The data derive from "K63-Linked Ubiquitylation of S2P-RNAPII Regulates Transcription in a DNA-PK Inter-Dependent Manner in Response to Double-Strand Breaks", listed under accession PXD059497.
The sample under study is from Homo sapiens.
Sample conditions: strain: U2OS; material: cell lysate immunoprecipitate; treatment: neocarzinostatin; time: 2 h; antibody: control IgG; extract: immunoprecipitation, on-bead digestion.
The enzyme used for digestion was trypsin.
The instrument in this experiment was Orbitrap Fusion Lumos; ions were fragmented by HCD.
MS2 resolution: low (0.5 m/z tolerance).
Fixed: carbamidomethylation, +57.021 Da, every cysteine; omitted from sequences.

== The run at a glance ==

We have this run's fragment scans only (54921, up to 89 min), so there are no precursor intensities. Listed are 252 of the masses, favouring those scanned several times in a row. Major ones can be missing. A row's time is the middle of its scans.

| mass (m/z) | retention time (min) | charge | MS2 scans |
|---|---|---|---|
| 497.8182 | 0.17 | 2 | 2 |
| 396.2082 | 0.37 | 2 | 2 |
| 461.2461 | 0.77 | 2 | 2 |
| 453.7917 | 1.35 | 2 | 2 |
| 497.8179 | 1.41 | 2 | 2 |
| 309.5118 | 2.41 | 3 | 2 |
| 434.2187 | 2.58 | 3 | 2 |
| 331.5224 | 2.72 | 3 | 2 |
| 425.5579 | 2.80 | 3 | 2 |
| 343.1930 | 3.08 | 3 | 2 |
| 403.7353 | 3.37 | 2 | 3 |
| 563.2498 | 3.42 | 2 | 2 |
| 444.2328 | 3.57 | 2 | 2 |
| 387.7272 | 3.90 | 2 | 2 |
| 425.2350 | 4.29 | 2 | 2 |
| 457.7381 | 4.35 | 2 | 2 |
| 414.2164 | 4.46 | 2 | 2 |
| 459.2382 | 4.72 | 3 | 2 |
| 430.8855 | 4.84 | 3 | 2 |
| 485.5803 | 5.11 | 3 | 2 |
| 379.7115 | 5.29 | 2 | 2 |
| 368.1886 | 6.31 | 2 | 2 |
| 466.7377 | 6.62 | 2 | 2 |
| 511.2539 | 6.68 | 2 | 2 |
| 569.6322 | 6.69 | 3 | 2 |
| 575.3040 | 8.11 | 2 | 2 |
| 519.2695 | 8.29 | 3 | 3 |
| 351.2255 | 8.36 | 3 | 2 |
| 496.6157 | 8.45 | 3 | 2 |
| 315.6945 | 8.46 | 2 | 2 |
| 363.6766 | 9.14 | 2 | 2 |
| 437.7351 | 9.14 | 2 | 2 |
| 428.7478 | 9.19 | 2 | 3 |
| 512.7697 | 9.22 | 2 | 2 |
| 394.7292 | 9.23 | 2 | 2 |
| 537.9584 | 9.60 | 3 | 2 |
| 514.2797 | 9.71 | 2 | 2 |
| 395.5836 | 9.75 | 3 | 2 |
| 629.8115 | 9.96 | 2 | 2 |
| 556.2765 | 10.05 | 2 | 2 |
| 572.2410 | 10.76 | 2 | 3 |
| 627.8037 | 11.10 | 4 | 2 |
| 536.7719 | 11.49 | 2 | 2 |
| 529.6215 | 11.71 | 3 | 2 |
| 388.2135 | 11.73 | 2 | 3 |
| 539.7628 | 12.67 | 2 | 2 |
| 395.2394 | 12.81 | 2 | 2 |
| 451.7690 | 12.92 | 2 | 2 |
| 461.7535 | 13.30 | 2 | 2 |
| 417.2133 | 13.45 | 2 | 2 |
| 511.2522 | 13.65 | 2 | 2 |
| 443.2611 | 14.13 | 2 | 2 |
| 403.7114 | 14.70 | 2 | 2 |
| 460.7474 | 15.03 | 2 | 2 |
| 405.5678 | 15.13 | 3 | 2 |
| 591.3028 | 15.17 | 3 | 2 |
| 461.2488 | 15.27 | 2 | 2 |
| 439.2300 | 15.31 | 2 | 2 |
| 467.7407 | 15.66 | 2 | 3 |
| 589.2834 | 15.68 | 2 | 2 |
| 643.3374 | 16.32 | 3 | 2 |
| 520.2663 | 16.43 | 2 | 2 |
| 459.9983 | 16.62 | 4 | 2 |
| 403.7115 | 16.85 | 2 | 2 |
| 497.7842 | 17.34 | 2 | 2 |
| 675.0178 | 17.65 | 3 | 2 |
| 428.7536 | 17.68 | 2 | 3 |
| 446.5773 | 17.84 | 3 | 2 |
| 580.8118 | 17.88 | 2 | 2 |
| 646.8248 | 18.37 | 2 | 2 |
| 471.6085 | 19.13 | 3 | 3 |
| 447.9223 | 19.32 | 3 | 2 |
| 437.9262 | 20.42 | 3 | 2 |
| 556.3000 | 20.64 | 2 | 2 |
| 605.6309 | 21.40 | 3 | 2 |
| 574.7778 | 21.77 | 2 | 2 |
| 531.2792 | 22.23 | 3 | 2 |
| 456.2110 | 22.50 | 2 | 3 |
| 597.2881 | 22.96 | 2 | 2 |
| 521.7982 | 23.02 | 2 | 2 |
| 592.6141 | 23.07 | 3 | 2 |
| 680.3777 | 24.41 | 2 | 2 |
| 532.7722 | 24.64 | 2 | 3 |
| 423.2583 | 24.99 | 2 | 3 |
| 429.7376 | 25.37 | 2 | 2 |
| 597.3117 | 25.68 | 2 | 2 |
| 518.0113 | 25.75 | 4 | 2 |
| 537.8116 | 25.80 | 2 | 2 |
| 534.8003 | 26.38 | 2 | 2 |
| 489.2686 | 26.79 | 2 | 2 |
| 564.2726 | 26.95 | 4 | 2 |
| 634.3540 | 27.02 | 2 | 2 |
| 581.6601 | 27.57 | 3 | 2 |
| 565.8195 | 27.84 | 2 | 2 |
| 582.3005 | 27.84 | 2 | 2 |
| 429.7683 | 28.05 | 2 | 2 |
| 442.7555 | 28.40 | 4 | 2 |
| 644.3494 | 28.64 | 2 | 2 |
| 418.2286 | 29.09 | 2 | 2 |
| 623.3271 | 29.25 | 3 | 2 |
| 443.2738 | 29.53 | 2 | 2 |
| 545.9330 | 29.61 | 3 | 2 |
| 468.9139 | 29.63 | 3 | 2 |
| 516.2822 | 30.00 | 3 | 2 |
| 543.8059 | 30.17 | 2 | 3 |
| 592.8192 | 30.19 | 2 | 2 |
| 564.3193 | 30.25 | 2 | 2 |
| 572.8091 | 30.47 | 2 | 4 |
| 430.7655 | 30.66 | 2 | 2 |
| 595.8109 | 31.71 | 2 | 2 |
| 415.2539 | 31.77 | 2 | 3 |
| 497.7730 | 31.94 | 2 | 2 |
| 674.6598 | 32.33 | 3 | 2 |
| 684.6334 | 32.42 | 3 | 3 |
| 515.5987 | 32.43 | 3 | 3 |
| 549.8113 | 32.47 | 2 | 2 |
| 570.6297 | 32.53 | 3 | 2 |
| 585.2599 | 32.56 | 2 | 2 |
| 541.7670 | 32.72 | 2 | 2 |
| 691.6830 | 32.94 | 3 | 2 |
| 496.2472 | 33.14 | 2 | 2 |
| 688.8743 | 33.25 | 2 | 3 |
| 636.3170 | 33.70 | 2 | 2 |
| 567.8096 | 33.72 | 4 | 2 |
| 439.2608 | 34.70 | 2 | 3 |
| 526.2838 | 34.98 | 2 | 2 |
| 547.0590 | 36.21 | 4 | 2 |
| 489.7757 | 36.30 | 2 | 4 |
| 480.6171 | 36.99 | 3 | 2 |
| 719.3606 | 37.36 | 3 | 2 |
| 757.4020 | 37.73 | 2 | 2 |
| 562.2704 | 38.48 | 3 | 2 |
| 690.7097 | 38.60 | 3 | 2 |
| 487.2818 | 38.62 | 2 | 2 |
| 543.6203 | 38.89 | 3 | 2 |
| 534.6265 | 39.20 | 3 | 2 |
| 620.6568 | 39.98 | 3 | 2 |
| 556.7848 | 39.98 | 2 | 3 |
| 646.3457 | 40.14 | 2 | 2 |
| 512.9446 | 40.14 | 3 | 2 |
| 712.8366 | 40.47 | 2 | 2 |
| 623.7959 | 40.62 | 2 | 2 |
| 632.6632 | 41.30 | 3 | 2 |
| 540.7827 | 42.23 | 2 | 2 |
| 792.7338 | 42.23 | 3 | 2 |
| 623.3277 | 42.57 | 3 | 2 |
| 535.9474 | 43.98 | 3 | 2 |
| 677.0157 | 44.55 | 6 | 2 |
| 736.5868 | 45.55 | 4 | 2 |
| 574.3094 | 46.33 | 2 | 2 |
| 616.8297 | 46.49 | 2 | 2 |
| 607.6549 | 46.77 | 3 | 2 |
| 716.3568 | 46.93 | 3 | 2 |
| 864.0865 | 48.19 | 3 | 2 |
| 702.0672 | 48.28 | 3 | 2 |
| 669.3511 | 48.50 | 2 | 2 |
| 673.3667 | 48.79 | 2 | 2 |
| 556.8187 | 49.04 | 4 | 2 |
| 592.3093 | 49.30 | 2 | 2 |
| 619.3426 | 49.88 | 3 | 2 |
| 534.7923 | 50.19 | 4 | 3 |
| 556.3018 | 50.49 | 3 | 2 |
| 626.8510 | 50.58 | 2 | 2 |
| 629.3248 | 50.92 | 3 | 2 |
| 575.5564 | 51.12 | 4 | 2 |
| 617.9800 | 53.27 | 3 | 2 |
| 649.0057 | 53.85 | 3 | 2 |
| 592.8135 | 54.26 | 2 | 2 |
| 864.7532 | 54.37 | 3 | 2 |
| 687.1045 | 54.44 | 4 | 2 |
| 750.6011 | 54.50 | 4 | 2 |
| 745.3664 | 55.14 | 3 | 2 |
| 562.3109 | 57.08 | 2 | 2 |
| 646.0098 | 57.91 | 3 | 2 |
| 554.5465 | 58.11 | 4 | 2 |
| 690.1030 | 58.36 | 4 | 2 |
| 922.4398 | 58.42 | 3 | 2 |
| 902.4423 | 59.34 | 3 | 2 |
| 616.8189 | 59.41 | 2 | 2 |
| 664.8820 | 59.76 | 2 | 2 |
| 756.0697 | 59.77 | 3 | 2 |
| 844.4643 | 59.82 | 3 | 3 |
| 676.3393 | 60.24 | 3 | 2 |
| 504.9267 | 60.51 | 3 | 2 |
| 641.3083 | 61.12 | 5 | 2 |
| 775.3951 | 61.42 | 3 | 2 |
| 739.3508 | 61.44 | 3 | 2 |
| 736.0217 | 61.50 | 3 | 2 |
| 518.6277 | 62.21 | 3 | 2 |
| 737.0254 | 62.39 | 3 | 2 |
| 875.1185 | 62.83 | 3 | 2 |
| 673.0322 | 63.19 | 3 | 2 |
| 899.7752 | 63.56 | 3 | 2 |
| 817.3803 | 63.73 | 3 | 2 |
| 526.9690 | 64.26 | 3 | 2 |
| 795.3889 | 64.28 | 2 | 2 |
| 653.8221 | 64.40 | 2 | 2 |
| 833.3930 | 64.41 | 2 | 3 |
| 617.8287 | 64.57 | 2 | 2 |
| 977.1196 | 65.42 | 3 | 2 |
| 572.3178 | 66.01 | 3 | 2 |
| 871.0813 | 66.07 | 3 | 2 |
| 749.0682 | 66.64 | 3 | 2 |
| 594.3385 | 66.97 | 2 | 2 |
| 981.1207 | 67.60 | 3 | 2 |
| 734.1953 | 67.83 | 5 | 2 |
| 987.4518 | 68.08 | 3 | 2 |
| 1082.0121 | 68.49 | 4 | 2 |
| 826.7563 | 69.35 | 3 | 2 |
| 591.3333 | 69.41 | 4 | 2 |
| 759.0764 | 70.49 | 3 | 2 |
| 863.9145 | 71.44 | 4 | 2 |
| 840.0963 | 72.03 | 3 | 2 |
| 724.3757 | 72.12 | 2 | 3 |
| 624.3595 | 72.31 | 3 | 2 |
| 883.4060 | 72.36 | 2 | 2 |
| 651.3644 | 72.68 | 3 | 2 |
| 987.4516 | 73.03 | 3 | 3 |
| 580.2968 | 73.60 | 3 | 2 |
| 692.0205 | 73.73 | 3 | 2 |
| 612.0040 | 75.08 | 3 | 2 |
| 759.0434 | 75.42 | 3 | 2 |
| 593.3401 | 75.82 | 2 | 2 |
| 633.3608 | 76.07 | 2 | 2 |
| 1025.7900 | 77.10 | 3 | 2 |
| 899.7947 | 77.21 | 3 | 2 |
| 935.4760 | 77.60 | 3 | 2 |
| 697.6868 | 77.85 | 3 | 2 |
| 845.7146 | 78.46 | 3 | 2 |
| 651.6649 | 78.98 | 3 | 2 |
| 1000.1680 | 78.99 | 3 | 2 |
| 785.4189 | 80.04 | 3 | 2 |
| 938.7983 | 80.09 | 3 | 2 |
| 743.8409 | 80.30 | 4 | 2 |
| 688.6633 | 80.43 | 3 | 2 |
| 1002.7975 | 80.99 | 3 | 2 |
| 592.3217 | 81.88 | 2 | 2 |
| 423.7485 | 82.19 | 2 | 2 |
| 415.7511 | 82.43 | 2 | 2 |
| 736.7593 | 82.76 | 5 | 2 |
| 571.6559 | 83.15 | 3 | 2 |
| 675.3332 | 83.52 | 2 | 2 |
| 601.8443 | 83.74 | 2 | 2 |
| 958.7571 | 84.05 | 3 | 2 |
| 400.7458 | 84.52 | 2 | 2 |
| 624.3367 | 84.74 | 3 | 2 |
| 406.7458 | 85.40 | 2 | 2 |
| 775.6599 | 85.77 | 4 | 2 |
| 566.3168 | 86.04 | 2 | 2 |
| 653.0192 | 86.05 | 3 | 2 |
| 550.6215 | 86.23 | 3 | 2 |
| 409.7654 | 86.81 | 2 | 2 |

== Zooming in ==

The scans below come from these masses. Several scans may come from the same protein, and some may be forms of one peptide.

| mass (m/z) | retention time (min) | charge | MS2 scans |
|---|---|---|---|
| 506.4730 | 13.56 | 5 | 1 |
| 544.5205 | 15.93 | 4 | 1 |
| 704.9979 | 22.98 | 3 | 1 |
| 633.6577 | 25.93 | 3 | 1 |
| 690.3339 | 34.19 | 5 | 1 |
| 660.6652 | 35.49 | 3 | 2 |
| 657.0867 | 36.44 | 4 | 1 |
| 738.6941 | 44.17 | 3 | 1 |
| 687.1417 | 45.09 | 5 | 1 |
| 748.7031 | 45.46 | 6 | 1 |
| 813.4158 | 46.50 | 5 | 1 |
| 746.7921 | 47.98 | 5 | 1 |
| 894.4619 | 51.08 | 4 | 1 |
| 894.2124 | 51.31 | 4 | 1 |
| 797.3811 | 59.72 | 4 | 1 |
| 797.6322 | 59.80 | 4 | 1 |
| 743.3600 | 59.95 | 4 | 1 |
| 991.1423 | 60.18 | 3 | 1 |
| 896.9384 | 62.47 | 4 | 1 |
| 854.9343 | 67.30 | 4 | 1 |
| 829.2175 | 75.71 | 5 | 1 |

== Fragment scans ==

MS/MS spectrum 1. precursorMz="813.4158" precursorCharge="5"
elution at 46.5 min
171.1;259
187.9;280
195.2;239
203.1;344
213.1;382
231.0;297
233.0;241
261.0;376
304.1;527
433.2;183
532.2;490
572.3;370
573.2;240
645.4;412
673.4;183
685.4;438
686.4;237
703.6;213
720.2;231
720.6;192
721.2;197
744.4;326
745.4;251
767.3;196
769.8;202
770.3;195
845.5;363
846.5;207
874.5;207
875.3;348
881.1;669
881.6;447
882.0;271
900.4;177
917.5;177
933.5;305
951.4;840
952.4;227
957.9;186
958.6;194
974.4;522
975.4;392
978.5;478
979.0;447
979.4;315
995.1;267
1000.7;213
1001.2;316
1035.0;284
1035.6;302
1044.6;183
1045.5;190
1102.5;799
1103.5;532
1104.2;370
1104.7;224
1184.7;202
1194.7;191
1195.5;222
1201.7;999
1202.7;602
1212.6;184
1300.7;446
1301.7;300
Annotated peaks:
y2 +ER 304.1
y3 +E 433.2
y4 +V 532.2
y5 +L 645.4
y6 +V 744.4
y7 +T 845.5
y8 +E 974.4
y9 +Q 1102.5
y10 +V 1201.7
y11 +V 1300.7
y17(2+) 978.5
y18(2+) +L 1035.6
y23(3+) 881.1
y26(3+) +ETE 1000.7
b2 +ME 261.0
b6 720.2
b9 +SSG 951.4
y10-NH3 1184.7
b19-H2O(2+) 1045.5
a2 233.0
y7 iso1 846.5
b9 iso1 952.4
y8 iso1 975.4
y9 iso1 1103.5
y10 iso1 1202.7
y11 iso1 1301.7
Top candidate: METKTESSGIETEPTVHHLPLSTEKVVQETVLVEER - near certain
Source protein: Band 4.1-like protein 3 (EPB41L3, Q9Y2J2)

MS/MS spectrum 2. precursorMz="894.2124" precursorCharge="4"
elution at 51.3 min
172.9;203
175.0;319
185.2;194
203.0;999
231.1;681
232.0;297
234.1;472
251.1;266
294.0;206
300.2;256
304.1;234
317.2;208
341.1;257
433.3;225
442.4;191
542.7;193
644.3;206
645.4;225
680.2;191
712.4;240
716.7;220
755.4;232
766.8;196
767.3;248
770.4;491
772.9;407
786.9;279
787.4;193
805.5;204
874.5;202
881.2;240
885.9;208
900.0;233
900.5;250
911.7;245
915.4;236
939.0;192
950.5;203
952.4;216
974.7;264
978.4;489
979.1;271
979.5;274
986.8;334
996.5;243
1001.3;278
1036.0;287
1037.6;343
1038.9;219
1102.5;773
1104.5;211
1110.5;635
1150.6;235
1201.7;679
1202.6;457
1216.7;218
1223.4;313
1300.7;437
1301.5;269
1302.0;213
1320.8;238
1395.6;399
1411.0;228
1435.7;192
Relative to scan 1, the neutral mass is about 489.22 Da lighter. Shared peaks include that scan's y2, y5, y9, y10, y11 and y17(2+). Moved by the same mass: that scan's b6 to 231.1 (b2 here).
Annotated peaks:
y1 +R 175.0
y2 +E 304.1
y5 +LVE 645.4
y9 1102.5
y10 +V 1201.7
y11 +V 1300.7
y17(2+) 978.4
y23(2+) 1320.8
y25(2+) +TE 1435.7
b2 +TE 231.1
b8 805.5
b17(2+) 915.4
b3-H2O 300.2
a2 203.0
a11 1104.5
y10 iso1 1202.6
y11 iso1 1301.5
Top candidate: TESSGIETEPTVHHLPLSTEKVVQETVLVEER - very likely
Source protein: Band 4.1-like protein 3 (EPB41L3, Q9Y2J2)

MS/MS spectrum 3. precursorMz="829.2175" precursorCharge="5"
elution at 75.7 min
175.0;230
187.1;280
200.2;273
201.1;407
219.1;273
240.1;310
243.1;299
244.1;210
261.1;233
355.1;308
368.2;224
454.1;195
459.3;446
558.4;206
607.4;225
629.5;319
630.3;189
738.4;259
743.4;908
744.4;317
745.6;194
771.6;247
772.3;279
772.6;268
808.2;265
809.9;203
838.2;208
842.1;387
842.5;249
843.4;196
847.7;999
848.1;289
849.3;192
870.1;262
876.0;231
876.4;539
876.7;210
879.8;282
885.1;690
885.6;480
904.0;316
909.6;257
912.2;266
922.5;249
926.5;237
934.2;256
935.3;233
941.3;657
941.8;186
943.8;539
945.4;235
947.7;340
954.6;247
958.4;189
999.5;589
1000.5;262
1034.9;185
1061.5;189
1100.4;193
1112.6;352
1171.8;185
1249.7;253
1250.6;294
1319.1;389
Annotated peaks:
y5 459.3
y6 +V 558.4
y7 +A 629.5
y8 +N 743.4
y9 +V 842.5
y10 +T 943.8
y36(3+) 1319.1
b2 +VS 187.1
b9 945.4
b19(2+) 1100.4
b22(3+) +NIN 847.7
b23(3+) +L 885.1
y10-NH3 926.5
y12 or b31(3+) 1171.8
y8 iso1 744.4
Top candidate: VSGNKTDQDNIQKQFDQDHNINLVSMEVTVNAVAGALK isolated at M+1 - likely
Source protein: Rho GTPase-activating protein 5 (ARHGAP5, Q13017), if the peptide is right

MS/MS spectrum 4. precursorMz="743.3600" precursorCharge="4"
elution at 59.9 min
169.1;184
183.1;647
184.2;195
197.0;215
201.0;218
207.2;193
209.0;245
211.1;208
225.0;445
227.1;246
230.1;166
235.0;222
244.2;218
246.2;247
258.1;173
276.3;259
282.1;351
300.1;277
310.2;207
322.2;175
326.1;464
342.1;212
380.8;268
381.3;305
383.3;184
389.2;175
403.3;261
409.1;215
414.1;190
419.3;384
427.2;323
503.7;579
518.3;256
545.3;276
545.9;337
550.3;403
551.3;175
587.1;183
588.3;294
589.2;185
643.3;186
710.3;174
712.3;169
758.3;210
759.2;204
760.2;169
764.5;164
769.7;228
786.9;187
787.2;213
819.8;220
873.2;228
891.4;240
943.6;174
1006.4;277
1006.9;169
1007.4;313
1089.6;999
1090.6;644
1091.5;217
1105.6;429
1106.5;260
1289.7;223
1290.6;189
Annotated peaks:
y3 +KQK 403.3
y4 +F 550.3
y6 +TI 764.5
y9 +PID 1089.6
y9(2+) 545.3
y11 +AE 1289.7
b2 +VP 197.0
b3 +L 310.2
b4 +A 381.3
b5 +H 518.3
b10 1105.6
a2 169.1
a3 282.1
y4 iso1 551.3
y9 iso1 1090.6
b10 iso1 1106.5
y11 iso1 1290.6
Top candidate: VPLAHPEDMDPSDNYAEPIDTIFKQK - very likely
Source protein: Rho GTPase-activating protein 5 (ARHGAP5, Q13017)

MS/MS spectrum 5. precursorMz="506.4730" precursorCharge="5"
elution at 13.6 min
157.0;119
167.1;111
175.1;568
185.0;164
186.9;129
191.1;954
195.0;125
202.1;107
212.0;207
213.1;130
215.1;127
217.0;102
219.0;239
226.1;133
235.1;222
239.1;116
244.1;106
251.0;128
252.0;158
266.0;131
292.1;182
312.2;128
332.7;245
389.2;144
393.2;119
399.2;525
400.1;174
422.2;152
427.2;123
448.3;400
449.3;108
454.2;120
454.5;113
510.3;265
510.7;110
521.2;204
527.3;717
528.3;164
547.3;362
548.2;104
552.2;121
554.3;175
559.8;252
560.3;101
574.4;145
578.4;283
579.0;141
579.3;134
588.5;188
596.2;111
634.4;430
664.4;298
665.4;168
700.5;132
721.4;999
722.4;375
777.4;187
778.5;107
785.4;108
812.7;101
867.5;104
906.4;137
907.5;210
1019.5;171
Annotated peaks:
y1 +R 175.1
y2 +H 312.2
y3 +S 399.2
y4 +K 527.3
y5 +H 664.4
y5(2+) 332.7
y6 +L 777.4
y7 +E 906.4
y8 +I 1019.5
y9(2+) +V 559.8
b2 +FA 219.0
a2 191.1
y4-NH3 or y8(2+) 510.3
y3 iso1 400.1
y4 iso1 528.3
y5 iso1 665.4
y6 iso1 778.5
Top candidate: FAPNHTKELEDKVIELHKSHR - near certain
Source protein: Band 4.1-like protein 3 (EPB41L3, Q9Y2J2)

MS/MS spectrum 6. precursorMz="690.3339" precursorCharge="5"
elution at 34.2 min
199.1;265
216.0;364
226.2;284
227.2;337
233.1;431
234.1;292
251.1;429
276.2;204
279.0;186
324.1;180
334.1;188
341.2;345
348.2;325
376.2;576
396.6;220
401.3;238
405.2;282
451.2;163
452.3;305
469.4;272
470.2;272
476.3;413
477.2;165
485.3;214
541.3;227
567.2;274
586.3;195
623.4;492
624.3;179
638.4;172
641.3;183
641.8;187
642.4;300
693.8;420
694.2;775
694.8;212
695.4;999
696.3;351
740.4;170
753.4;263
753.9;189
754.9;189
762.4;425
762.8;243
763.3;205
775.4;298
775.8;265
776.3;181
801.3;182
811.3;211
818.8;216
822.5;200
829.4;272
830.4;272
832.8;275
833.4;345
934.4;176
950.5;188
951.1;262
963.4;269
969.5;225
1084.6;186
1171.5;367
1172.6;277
Annotated peaks:
y2 +SK 234.1
y3 +N 348.2
y4 +G 405.2
y5 +A 476.3
y6 +F 623.4
y7 +A 694.2
y8 +K 822.5
y9 +F 969.5
y9(2+) 485.3
y10 +D 1084.6
y11 +S 1171.5
y11(2+) 586.3
y13(2+) +SQ 693.8
y15(2+) +DY 833.4
y17(3+) +PY 642.4
b2 +KP 226.2
b4 +KD 469.4
b6 +PE 695.4
b11(2+) 638.4
b13(2+) +FT 762.4
b16(2+) +PYD 950.5
b4-H2O 451.2
b4-NH3 452.3
b7-NH3 or y14(2+) 775.4
y5 iso1 477.2
y6 iso1 624.3
b6 iso1 696.3
y11 iso1 1172.6
Top candidate: KPKDPEPPEKEFTPYDYSQSDFKAFAGNSK - near certain
Source protein: Exosome complex component 10 (EXOSC10, Q01780)

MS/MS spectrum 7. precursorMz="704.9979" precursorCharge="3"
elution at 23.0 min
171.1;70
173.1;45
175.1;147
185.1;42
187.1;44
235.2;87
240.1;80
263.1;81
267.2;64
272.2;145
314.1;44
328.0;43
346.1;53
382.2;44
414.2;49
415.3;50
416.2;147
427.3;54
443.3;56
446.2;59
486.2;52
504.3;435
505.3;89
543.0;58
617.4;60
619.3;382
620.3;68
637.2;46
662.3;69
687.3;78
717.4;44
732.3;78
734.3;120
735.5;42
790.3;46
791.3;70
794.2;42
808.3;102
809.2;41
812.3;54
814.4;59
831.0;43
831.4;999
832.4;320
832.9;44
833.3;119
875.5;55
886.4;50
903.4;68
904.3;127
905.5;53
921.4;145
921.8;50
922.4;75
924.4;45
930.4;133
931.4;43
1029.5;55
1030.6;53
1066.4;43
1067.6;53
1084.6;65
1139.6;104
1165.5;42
Annotated peaks:
y1 +R 175.1
y4 +SQN 504.3
y5 +D 619.3
y6 +D 734.3
y7 +P 831.4
y7(2+) 416.2
y8 +V 930.4
y9 +V 1029.5
b3 +QKG 314.1
b7 808.3
b8 +I 921.4
b9 +Y 1084.6
y2-NH3 272.2
y7-NH3 814.4
b7-H2O 790.3
b7-NH3 791.3
b8-H2O 903.4
y4 iso1 505.3
y5 iso1 620.3
b7 iso1 809.2
y7 iso1 832.4
y8 iso1 931.4
Top candidate: QKGYSDEIYVVPDDSQNR - near certain
Source protein: Rho GTPase-activating protein 5 (ARHGAP5, Q13017)

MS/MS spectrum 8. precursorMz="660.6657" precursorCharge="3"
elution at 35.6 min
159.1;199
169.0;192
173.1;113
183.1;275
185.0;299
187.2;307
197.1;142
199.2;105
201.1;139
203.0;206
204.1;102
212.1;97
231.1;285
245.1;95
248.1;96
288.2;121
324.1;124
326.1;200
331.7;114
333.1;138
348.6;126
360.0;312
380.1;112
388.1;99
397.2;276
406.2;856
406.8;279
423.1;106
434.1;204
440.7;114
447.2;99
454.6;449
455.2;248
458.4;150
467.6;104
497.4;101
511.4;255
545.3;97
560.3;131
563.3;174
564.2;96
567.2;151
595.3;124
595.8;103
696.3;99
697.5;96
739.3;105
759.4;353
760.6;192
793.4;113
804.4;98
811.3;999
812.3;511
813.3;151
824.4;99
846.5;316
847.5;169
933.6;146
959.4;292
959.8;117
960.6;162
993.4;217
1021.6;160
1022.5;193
Annotated peaks:
y2 +WK 333.1
y4 +ET 563.3
y5(2+) +V 331.7
y6 +P 759.4
y7 +S 846.5
y8 +L 959.4
b5 567.2
b6 +E 696.3
b6(2+) 348.6
b7 +D 811.3
b7(2+) 406.2
b8(2+) +P 454.6
b9(2+) +L 511.4
b15(2+) 824.4
immonium W 159.1
b7 iso1 812.3
y7 iso1 847.5
Top candidate: HRGSEEDPLLSPVETWK - near certain
Source protein: Rho GTPase-activating protein 5 (ARHGAP5, Q13017)

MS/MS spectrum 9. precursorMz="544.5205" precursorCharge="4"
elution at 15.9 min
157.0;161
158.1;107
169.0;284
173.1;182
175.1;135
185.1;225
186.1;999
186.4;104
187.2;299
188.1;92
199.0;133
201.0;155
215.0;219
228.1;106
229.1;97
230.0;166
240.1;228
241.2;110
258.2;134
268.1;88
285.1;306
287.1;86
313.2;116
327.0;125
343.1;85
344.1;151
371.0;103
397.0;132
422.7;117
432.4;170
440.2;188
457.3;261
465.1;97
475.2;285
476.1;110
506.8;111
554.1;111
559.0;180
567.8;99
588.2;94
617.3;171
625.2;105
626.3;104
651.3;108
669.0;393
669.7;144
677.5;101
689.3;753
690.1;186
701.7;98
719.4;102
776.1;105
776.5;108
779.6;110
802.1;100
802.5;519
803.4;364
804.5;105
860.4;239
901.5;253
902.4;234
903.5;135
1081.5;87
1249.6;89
Annotated peaks:
y10 1249.6
y11(2+) +S 669.0
y12(2+) +T 719.4
y13(2+) +I 776.1
b3 +GGI 228.1
b4 +D 343.1
b5 +N 457.3
b6 +P 554.1
y14-H2O(2+) 802.5
b5-NH3 440.2
b7 or y10(2+) 625.2
y15(2+) or y7-NH3 860.4
Top candidate: GGIDNPAITSDQELDDKKMK - near certain
Source protein: Rho GTPase-activating protein 5 (ARHGAP5, Q13017)

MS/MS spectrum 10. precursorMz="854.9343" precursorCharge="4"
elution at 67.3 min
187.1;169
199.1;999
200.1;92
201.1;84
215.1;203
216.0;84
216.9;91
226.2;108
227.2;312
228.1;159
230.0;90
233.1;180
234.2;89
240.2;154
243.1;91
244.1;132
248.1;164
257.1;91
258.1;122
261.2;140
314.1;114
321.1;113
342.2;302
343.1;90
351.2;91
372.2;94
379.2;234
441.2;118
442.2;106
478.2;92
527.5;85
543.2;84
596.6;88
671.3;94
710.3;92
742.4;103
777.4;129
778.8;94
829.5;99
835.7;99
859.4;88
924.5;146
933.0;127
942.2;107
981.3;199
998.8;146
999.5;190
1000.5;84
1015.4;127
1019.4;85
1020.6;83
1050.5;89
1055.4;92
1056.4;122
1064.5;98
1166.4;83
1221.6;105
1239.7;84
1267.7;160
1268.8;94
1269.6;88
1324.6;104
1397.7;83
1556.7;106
Annotated peaks:
y2 +TK 248.1
y3 +M 379.2
y4 +V 478.2
y7 +GEL 777.4
y8 +F 924.5
y11 +SQK 1267.7
y13 +CE 1556.7
y17(2+) 981.3
y24(2+) 1324.6
b2 +II 227.2
b3 +D 342.2
b4 +V 441.2
b13(2+) 671.3
a2 199.1
a3 314.1
y11 iso1 1268.8
Top candidate: IIDVVKTGIEQGSDAGYLCESQKFGELVMTK isolated at M+1 - near certain
Source protein: Trifunctional enzyme subunit alpha, mitochondrial (HADHA, P40939)

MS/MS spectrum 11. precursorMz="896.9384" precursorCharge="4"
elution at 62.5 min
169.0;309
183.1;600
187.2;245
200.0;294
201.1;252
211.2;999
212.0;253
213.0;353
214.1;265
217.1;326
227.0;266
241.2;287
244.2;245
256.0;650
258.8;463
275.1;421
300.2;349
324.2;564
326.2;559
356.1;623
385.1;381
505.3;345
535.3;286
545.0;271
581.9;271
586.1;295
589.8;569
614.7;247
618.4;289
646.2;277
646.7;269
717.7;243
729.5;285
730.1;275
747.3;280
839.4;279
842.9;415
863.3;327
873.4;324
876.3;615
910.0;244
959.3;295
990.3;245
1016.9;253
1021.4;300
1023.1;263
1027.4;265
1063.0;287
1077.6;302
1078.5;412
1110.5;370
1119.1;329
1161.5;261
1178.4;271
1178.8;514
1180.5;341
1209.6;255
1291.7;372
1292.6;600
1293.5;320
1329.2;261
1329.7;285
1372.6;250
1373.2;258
Annotated peaks:
y2 +KK 275.1
y4 +DD 505.3
y5 +L 618.4
y6 +E 747.3
y8 +DQ 990.3
y9 +S 1077.6
y10 +T 1178.8
y11 +I 1291.7
y25(2+) 1372.6
b16(2+) 863.3
b20(2+) 1063.0
y6-H2O 729.5
y10-NH3 1161.5
b4-H2O 385.1
Top candidate: GSEEDPLLSPVETWKGGIDNPAITSDQELDDKK isolated at M+1 - very likely; else GSEEDPLLSPVETWKGGIDN(+0.98)PAITSDQELDDKK - long shot
A deamidated peptide is hard to tell from a heavier isotope of the unmodified one.
Source protein: Rho GTPase-activating protein 5 (ARHGAP5, Q13017)

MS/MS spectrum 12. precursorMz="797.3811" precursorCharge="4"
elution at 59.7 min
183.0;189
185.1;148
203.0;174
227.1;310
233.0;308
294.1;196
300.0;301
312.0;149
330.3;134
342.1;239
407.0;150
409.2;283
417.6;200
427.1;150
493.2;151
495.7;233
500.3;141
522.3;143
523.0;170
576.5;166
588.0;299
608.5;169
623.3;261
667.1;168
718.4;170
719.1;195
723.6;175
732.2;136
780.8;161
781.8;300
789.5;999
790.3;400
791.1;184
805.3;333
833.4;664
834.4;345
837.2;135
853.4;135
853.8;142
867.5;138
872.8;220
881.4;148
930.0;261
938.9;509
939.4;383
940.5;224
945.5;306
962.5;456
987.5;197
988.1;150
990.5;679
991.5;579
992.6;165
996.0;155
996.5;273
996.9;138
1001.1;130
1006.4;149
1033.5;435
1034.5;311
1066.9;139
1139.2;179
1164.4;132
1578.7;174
Annotated peaks:
y2 +FK 294.1
y5 +DTI 623.3
y7 +PI 833.4
y8 +E 962.5
y9 +A 1033.5
y14(2+) 805.3
b8 853.4
b8(2+) 427.1
b9 +H 990.5
b9(2+) 495.7
b14(2+) 789.5
b16(2+) +PS 881.4
b16(3+) 588.0
b17(2+) +D 938.9
b18(2+) +N 996.0
y8-NH3 945.5
b17-H2O(2+) 930.0
b14-NH3(2+) or b14-H2O(2+) 780.8
y7 iso1 834.4
y9 iso1 1034.5
Top candidate: QTSRVPLAHPEDMDPSDNYAEPIDTIFK - near certain
Source protein: Rho GTPase-activating protein 5 (ARHGAP5, Q13017)

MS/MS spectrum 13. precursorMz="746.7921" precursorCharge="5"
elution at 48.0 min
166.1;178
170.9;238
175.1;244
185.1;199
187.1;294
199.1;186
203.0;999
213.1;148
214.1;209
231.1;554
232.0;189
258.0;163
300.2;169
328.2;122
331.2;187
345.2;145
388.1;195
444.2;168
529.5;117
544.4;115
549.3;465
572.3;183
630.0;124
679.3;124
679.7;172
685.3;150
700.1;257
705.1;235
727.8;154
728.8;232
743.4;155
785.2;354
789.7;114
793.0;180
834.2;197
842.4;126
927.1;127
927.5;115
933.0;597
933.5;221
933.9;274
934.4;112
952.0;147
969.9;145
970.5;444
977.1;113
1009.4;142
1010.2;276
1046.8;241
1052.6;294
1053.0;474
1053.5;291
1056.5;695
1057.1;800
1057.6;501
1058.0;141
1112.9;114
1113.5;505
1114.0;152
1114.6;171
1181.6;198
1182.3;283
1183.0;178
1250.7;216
Relative to scan 2, this peptide measures about 156.10 Da heavier. Shared peaks include that scan's b2 and y1. Moved by the same mass, divided by the ion's charge: scan 2's y17(2+) to 1056.5 (y18(2+) here).
Annotated peaks:
y1 +R 175.1
y2 +R 331.2
y2(2+) 166.1
y10(2+) 630.0
y13(2+) +KVV 793.0
y16(2+) +STE 952.0
y18(2+) +PL 1056.5
y19(2+) +L 1113.5
y20(2+) +H 1181.6
y21(2+) +H 1250.7
y24(3+) +PTV 933.0
y27(3+) +ETE 1053.0
b2 +TE 231.1
b2-H2O 213.1
b5-H2O 444.2
a2 203.0
p-H2O(5+) 743.4
Top candidate: TESSGIETEPTVHHLPLSTEKVVQETVLVEERR - near certain
Source protein: Band 4.1-like protein 3 (EPB41L3, Q9Y2J2)

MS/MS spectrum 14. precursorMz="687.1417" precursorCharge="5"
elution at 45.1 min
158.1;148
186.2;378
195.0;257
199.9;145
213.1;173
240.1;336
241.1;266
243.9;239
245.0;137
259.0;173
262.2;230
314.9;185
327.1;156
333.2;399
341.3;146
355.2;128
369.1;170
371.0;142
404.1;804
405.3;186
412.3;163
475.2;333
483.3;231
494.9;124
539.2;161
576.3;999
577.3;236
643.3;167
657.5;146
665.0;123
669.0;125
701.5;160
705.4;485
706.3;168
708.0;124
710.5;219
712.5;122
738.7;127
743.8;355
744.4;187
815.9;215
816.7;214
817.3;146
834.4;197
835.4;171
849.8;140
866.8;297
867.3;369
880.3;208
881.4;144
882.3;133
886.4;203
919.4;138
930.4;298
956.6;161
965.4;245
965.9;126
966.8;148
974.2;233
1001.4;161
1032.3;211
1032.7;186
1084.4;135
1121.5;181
Annotated peaks:
y2 +SR 262.2
y3 +A 333.2
y4 +A 404.1
y5 +A 475.2
y6 +T 576.3
y7 +E 705.4
y8 +E 834.4
b2 +GK 186.2
b7 643.3
b8 +T 744.4
b10 +EG 930.4
b17(2+) 815.9
b18(2+) +E 880.3
b20(2+) +VA 965.4
b23(3+) +KAV 743.8
b4-NH3 355.2
b20-H2O(2+) 956.6
y4 iso1 405.3
y6 iso1 577.3
y7 iso1 706.3
Top candidate: GKEGSALTEGAKEEGGEEVAKAVLEQEETAAASR - near certain
Source protein: Band 4.1-like protein 3 (EPB41L3, Q9Y2J2)

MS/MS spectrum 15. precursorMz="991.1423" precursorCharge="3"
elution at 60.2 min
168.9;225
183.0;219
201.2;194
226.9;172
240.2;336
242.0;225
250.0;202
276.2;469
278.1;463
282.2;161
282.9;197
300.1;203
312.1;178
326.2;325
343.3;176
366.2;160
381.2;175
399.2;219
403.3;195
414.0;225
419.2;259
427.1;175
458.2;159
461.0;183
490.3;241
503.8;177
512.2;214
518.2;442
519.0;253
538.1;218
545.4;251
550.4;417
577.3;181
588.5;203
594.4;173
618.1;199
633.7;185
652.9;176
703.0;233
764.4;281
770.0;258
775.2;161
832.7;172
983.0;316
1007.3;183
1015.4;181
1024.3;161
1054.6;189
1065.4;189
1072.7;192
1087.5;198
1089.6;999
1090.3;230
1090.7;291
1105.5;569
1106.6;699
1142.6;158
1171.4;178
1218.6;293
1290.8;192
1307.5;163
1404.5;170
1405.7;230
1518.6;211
Annotated peaks:
y3 +KQK 403.3
y4 +F 550.4
y6 +TI 764.4
y9 +PID 1089.6
y9(2+) 545.4
y10 +E 1218.6
b4 381.2
b5 +H 518.2
b10 1105.5
b13(2+) +PSD 703.0
b14 +N 1518.6
a3 282.2
a5 490.3
Top candidate: VPLAHPEDMDPSDNYAEPIDTIFKQK isolated at M+1 - likely; else VPLAHPEDMDPSDN(+0.98)YAEPIDTIFKQK - long shot
A deamidated peptide is hard to tell from a heavier isotope of the unmodified one.
Source protein: Rho GTPase-activating protein 5 (ARHGAP5, Q13017)

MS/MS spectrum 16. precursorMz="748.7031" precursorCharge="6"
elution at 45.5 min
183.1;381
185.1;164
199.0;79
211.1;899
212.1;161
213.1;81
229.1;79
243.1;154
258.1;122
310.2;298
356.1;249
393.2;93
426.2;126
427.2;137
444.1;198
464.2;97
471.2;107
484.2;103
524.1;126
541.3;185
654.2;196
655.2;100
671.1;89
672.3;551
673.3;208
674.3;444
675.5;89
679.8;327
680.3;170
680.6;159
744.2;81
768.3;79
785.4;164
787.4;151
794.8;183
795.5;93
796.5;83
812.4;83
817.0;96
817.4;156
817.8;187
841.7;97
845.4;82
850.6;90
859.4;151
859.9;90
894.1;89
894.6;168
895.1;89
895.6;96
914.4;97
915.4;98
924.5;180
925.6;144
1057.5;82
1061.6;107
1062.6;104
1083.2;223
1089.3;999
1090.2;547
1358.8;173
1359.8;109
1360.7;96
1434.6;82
Annotated peaks:
y4 464.2
y6 +PL 674.3
y7 +L 787.4
y8 +H 924.5
y9 +H 1061.6
y12 +PTV 1358.8
y12(2+) 679.8
y29(3+) 1089.3
b2 +QE 258.1
b4 +DA 444.1
b5 +P 541.3
b6 +M 672.3
b7 +I 785.4
b8 +E 914.4
b4-H2O 426.2
b4-NH3 427.2
b7-NH3 768.3
b6 iso1 673.3
y6 iso1 675.5
y12 iso1 1359.8
Top candidate: QEDAPMIEPLVPEEKMETKTESSGIETEPTVHHLPLSTEK - very likely
Source protein: a variant or close relative of Band 4.1-like protein 3 (EPB41L3, Q9Y2J2)

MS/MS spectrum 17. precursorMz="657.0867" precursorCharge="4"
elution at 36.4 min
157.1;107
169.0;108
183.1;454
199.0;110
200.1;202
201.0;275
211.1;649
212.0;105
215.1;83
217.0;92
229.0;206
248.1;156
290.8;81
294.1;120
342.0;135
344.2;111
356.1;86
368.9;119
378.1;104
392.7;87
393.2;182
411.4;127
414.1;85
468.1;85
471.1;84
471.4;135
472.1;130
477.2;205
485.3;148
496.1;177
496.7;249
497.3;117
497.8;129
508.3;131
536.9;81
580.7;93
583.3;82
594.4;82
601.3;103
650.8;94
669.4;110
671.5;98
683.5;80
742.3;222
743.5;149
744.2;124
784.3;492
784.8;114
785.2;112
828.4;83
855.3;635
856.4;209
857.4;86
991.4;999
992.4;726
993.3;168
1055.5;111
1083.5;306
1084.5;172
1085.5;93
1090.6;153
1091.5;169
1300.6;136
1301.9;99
Annotated peaks:
y2 +TK 248.1
y4 +ME 508.3
y8 991.4
y9 +V 1090.6
y11 +PL 1300.6
y11(2+) 650.8
b6 669.4
b7 +D 784.3
b7(2+) 392.7
b8 +A 855.3
b10 +PM 1083.5
a2 157.1
a10 1055.5
y12(3+) or b9(2+) 477.2
b8 iso1 856.4
y8 iso1 992.4
b10 iso1 1084.5
Top candidate: LAARQEDAPMIEPLVPEEKMETK - very likely
Source protein: a variant or close relative of Band 4.1-like protein 3 (EPB41L3, Q9Y2J2)

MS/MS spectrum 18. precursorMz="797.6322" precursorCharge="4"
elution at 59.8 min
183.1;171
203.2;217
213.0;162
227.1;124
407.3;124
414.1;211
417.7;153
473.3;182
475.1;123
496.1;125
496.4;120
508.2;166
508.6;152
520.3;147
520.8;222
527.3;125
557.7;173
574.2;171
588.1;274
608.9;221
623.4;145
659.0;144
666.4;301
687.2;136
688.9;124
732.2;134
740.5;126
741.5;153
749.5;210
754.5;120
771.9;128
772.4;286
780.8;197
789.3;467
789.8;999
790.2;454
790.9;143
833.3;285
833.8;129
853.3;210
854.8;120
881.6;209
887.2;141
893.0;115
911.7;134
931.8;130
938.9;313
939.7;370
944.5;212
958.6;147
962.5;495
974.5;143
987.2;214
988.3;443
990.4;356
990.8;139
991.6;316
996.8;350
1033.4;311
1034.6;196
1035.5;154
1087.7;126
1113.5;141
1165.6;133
Annotated peaks:
y4 508.2
y7 +PID 833.3
y8 +E 962.5
y9 +A 1033.4
b8 853.3
b9 +H 990.4
b11(2+) +PE 608.9
b12(2+) +D 666.4
b14(2+) +MD 789.8
b16(2+) +PS 881.6
b17(2+) +D 938.9
b2-NH3 213.0
y9 iso1 1034.6
Top candidate: QTSRVPLAHPEDMDPSDNYAEPIDTIFK isolated at M+1 - very likely
Source protein: Rho GTPase-activating protein 5 (ARHGAP5, Q13017)

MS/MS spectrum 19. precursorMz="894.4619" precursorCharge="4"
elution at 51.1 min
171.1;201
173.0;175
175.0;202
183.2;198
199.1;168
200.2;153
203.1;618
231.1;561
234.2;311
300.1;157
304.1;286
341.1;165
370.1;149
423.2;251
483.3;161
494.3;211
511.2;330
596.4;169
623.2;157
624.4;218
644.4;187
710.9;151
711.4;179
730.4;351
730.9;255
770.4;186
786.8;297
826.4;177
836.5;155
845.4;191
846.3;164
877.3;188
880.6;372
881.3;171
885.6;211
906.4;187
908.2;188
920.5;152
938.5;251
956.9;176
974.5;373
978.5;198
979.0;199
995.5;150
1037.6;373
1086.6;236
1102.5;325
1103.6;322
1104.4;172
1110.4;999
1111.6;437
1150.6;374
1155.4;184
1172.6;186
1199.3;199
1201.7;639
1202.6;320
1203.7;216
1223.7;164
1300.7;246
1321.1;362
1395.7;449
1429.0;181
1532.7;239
Annotated peaks:
y1 +R 175.0
y2 +E 304.1
y7 845.4
y7(2+) 423.2
y8 +E 974.5
y9 +Q 1102.5
y10 +V 1201.7
y11 +V 1300.7
y17(2+) 979.0
y20(2+) +HHL 1172.6
y23(2+) +PTV 1321.1
y29(3+) 1086.6
b2 +TE 231.1
b3-H2O 300.1
a2 203.1
y10 iso1 1202.6
Top candidate: TESSGIETEPTVHHLPLSTEKVVQETVLVEER isolated at M+1 - very likely
Source protein: Band 4.1-like protein 3 (EPB41L3, Q9Y2J2)

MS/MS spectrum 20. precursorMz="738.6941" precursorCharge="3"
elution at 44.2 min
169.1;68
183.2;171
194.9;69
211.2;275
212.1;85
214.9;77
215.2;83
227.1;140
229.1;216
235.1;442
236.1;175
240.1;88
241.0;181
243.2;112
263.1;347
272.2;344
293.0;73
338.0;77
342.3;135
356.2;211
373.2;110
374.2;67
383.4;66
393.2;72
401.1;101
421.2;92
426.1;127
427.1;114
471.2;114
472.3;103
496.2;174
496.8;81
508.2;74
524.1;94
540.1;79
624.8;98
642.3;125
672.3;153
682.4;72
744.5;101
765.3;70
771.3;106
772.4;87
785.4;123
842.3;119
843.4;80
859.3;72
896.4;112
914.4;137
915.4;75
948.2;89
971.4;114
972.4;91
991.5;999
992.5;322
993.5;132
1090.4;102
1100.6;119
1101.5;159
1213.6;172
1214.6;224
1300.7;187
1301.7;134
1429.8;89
Against scan 17, the neutral mass is about 411.26 Da lighter. Recurring here: scan 17's y4, y8, y9 and y11. Moved by the same mass: scan 17's b7 to 373.2 (b3 here), b10 to 672.3 (b6 here).
Annotated peaks:
y4 508.2
y6 +EK 765.3
y6(2+) 383.4
y8 +PE 991.5
y8(2+) 496.2
y9 +V 1090.4
y11 +PL 1300.7
y12 +E 1429.8
b3 +QED 373.2
b6 +APM 672.3
b7 +I 785.4
b7(2+) 393.2
b8 +E 914.4
b2-H2O 240.1
b2-NH3 241.0
b3-NH3 356.2
b4-H2O 426.1
b5-NH3 524.1
b8-H2O 896.4
b8 iso1 915.4
y8 iso1 992.5
y11 iso1 1301.7
Top candidate: QEDAPMIEPLVPEEKMETK - very likely
Source protein: a variant or close relative of Band 4.1-like protein 3 (EPB41L3, Q9Y2J2)

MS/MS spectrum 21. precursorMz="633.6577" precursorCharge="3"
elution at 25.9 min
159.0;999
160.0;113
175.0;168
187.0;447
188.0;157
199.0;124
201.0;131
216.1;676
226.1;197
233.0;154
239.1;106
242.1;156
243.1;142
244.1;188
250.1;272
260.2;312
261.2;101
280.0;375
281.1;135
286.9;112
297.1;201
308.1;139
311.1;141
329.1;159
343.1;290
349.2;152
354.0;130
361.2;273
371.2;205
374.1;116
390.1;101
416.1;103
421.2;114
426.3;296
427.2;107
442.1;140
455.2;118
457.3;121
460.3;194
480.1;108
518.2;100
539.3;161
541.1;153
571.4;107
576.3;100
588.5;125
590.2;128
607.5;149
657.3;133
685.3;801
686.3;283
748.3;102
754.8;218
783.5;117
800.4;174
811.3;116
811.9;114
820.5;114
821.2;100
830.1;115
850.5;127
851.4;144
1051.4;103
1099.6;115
Annotated peaks:
y2 +IK 260.2
y5 +AKE 588.5
y6 +P 685.3
y8(2+) +LD 457.3
y10(2+) +NW 607.5
b2 +DA 187.0
b14(2+) 820.5
y2-H2O 242.1
y3-H2O 371.2
y5-NH3 571.4
y7 or b7 800.4
y9 or b9 1099.6
immonium W 159.0
Top candidate: DAENQKNWLDPAKEIK - near certain
Source protein: Band 4.1-like protein 3 (EPB41L3, Q9Y2J2)

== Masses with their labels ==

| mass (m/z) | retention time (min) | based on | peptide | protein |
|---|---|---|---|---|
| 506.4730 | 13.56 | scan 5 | FAPNHTKELEDKVIELHKSHR | EPB41L3 |
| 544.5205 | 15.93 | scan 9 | GGIDNPAITSDQELDDKKMK | ARHGAP5 |
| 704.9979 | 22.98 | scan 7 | QKGYSDEIYVVPDDSQNR | ARHGAP5 |
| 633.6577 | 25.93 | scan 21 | DAENQKNWLDPAKEIK | EPB41L3 |
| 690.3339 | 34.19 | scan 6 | KPKDPEPPEKEFTPYDYSQSDFKAFAGNSK | EXOSC10 |
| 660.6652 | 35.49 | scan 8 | HRGSEEDPLLSPVETWK | ARHGAP5 |
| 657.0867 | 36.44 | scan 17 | LAARQEDAPMIEPLVPEEKMETK | a variant or close relative of EPB41L3 |
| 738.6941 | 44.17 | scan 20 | QEDAPMIEPLVPEEKMETK | a variant or close relative of EPB41L3 |
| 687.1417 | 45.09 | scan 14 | GKEGSALTEGAKEEGGEEVAKAVLEQEETAAASR | EPB41L3 |
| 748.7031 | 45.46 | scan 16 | QEDAPMIEPLVPEEKMETKTESSGIETEPTVHHLPLSTEK | a variant or close relative of EPB41L3 |
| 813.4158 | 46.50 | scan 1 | METKTESSGIETEPTVHHLPLSTEKVVQETVLVEER | EPB41L3 |
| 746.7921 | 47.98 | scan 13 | TESSGIETEPTVHHLPLSTEKVVQETVLVEERR | EPB41L3 |
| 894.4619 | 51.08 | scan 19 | TESSGIETEPTVHHLPLSTEKVVQETVLVEER isolated at M+1 | EPB41L3 |
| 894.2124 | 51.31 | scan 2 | TESSGIETEPTVHHLPLSTEKVVQETVLVEER | EPB41L3 |
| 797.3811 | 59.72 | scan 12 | QTSRVPLAHPEDMDPSDNYAEPIDTIFK | ARHGAP5 |
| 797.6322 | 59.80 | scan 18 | QTSRVPLAHPEDMDPSDNYAEPIDTIFK isolated at M+1 | ARHGAP5 |
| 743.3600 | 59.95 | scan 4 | VPLAHPEDMDPSDNYAEPIDTIFKQK | ARHGAP5 |
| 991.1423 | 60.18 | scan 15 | VPLAHPEDMDPSDNYAEPIDTIFKQK isolated at M+1 (uncertain) | ARHGAP5 |
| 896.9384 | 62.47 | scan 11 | GSEEDPLLSPVETWKGGIDNPAITSDQELDDKK isolated at M+1 | ARHGAP5 |
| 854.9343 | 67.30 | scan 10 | IIDVVKTGIEQGSDAGYLCESQKFGELVMTK isolated at M+1 | HADHA |
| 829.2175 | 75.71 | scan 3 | VSGNKTDQDNIQKQFDQDHNINLVSMEVTVNAVAGALK isolated at M+1 (uncertain) | ARHGAP5, if the peptide is right |

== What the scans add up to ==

- Scans 1, 2, 5, 13, 14, 16, 17, 19, 20 and 21: 9 peptides of Band 4.1-like protein 3 (EPB41L3, Q9Y2J2) or of its close relatives.
- Scans 4, 7, 8, 9, 11, 12, 15 and 18: 6 peptides of Rho GTPase-activating protein 5 (ARHGAP5, Q13017). These scans cover residues 1073-1118 and 1192-1228 of its 1502 residues. Scan 3 may belong here too.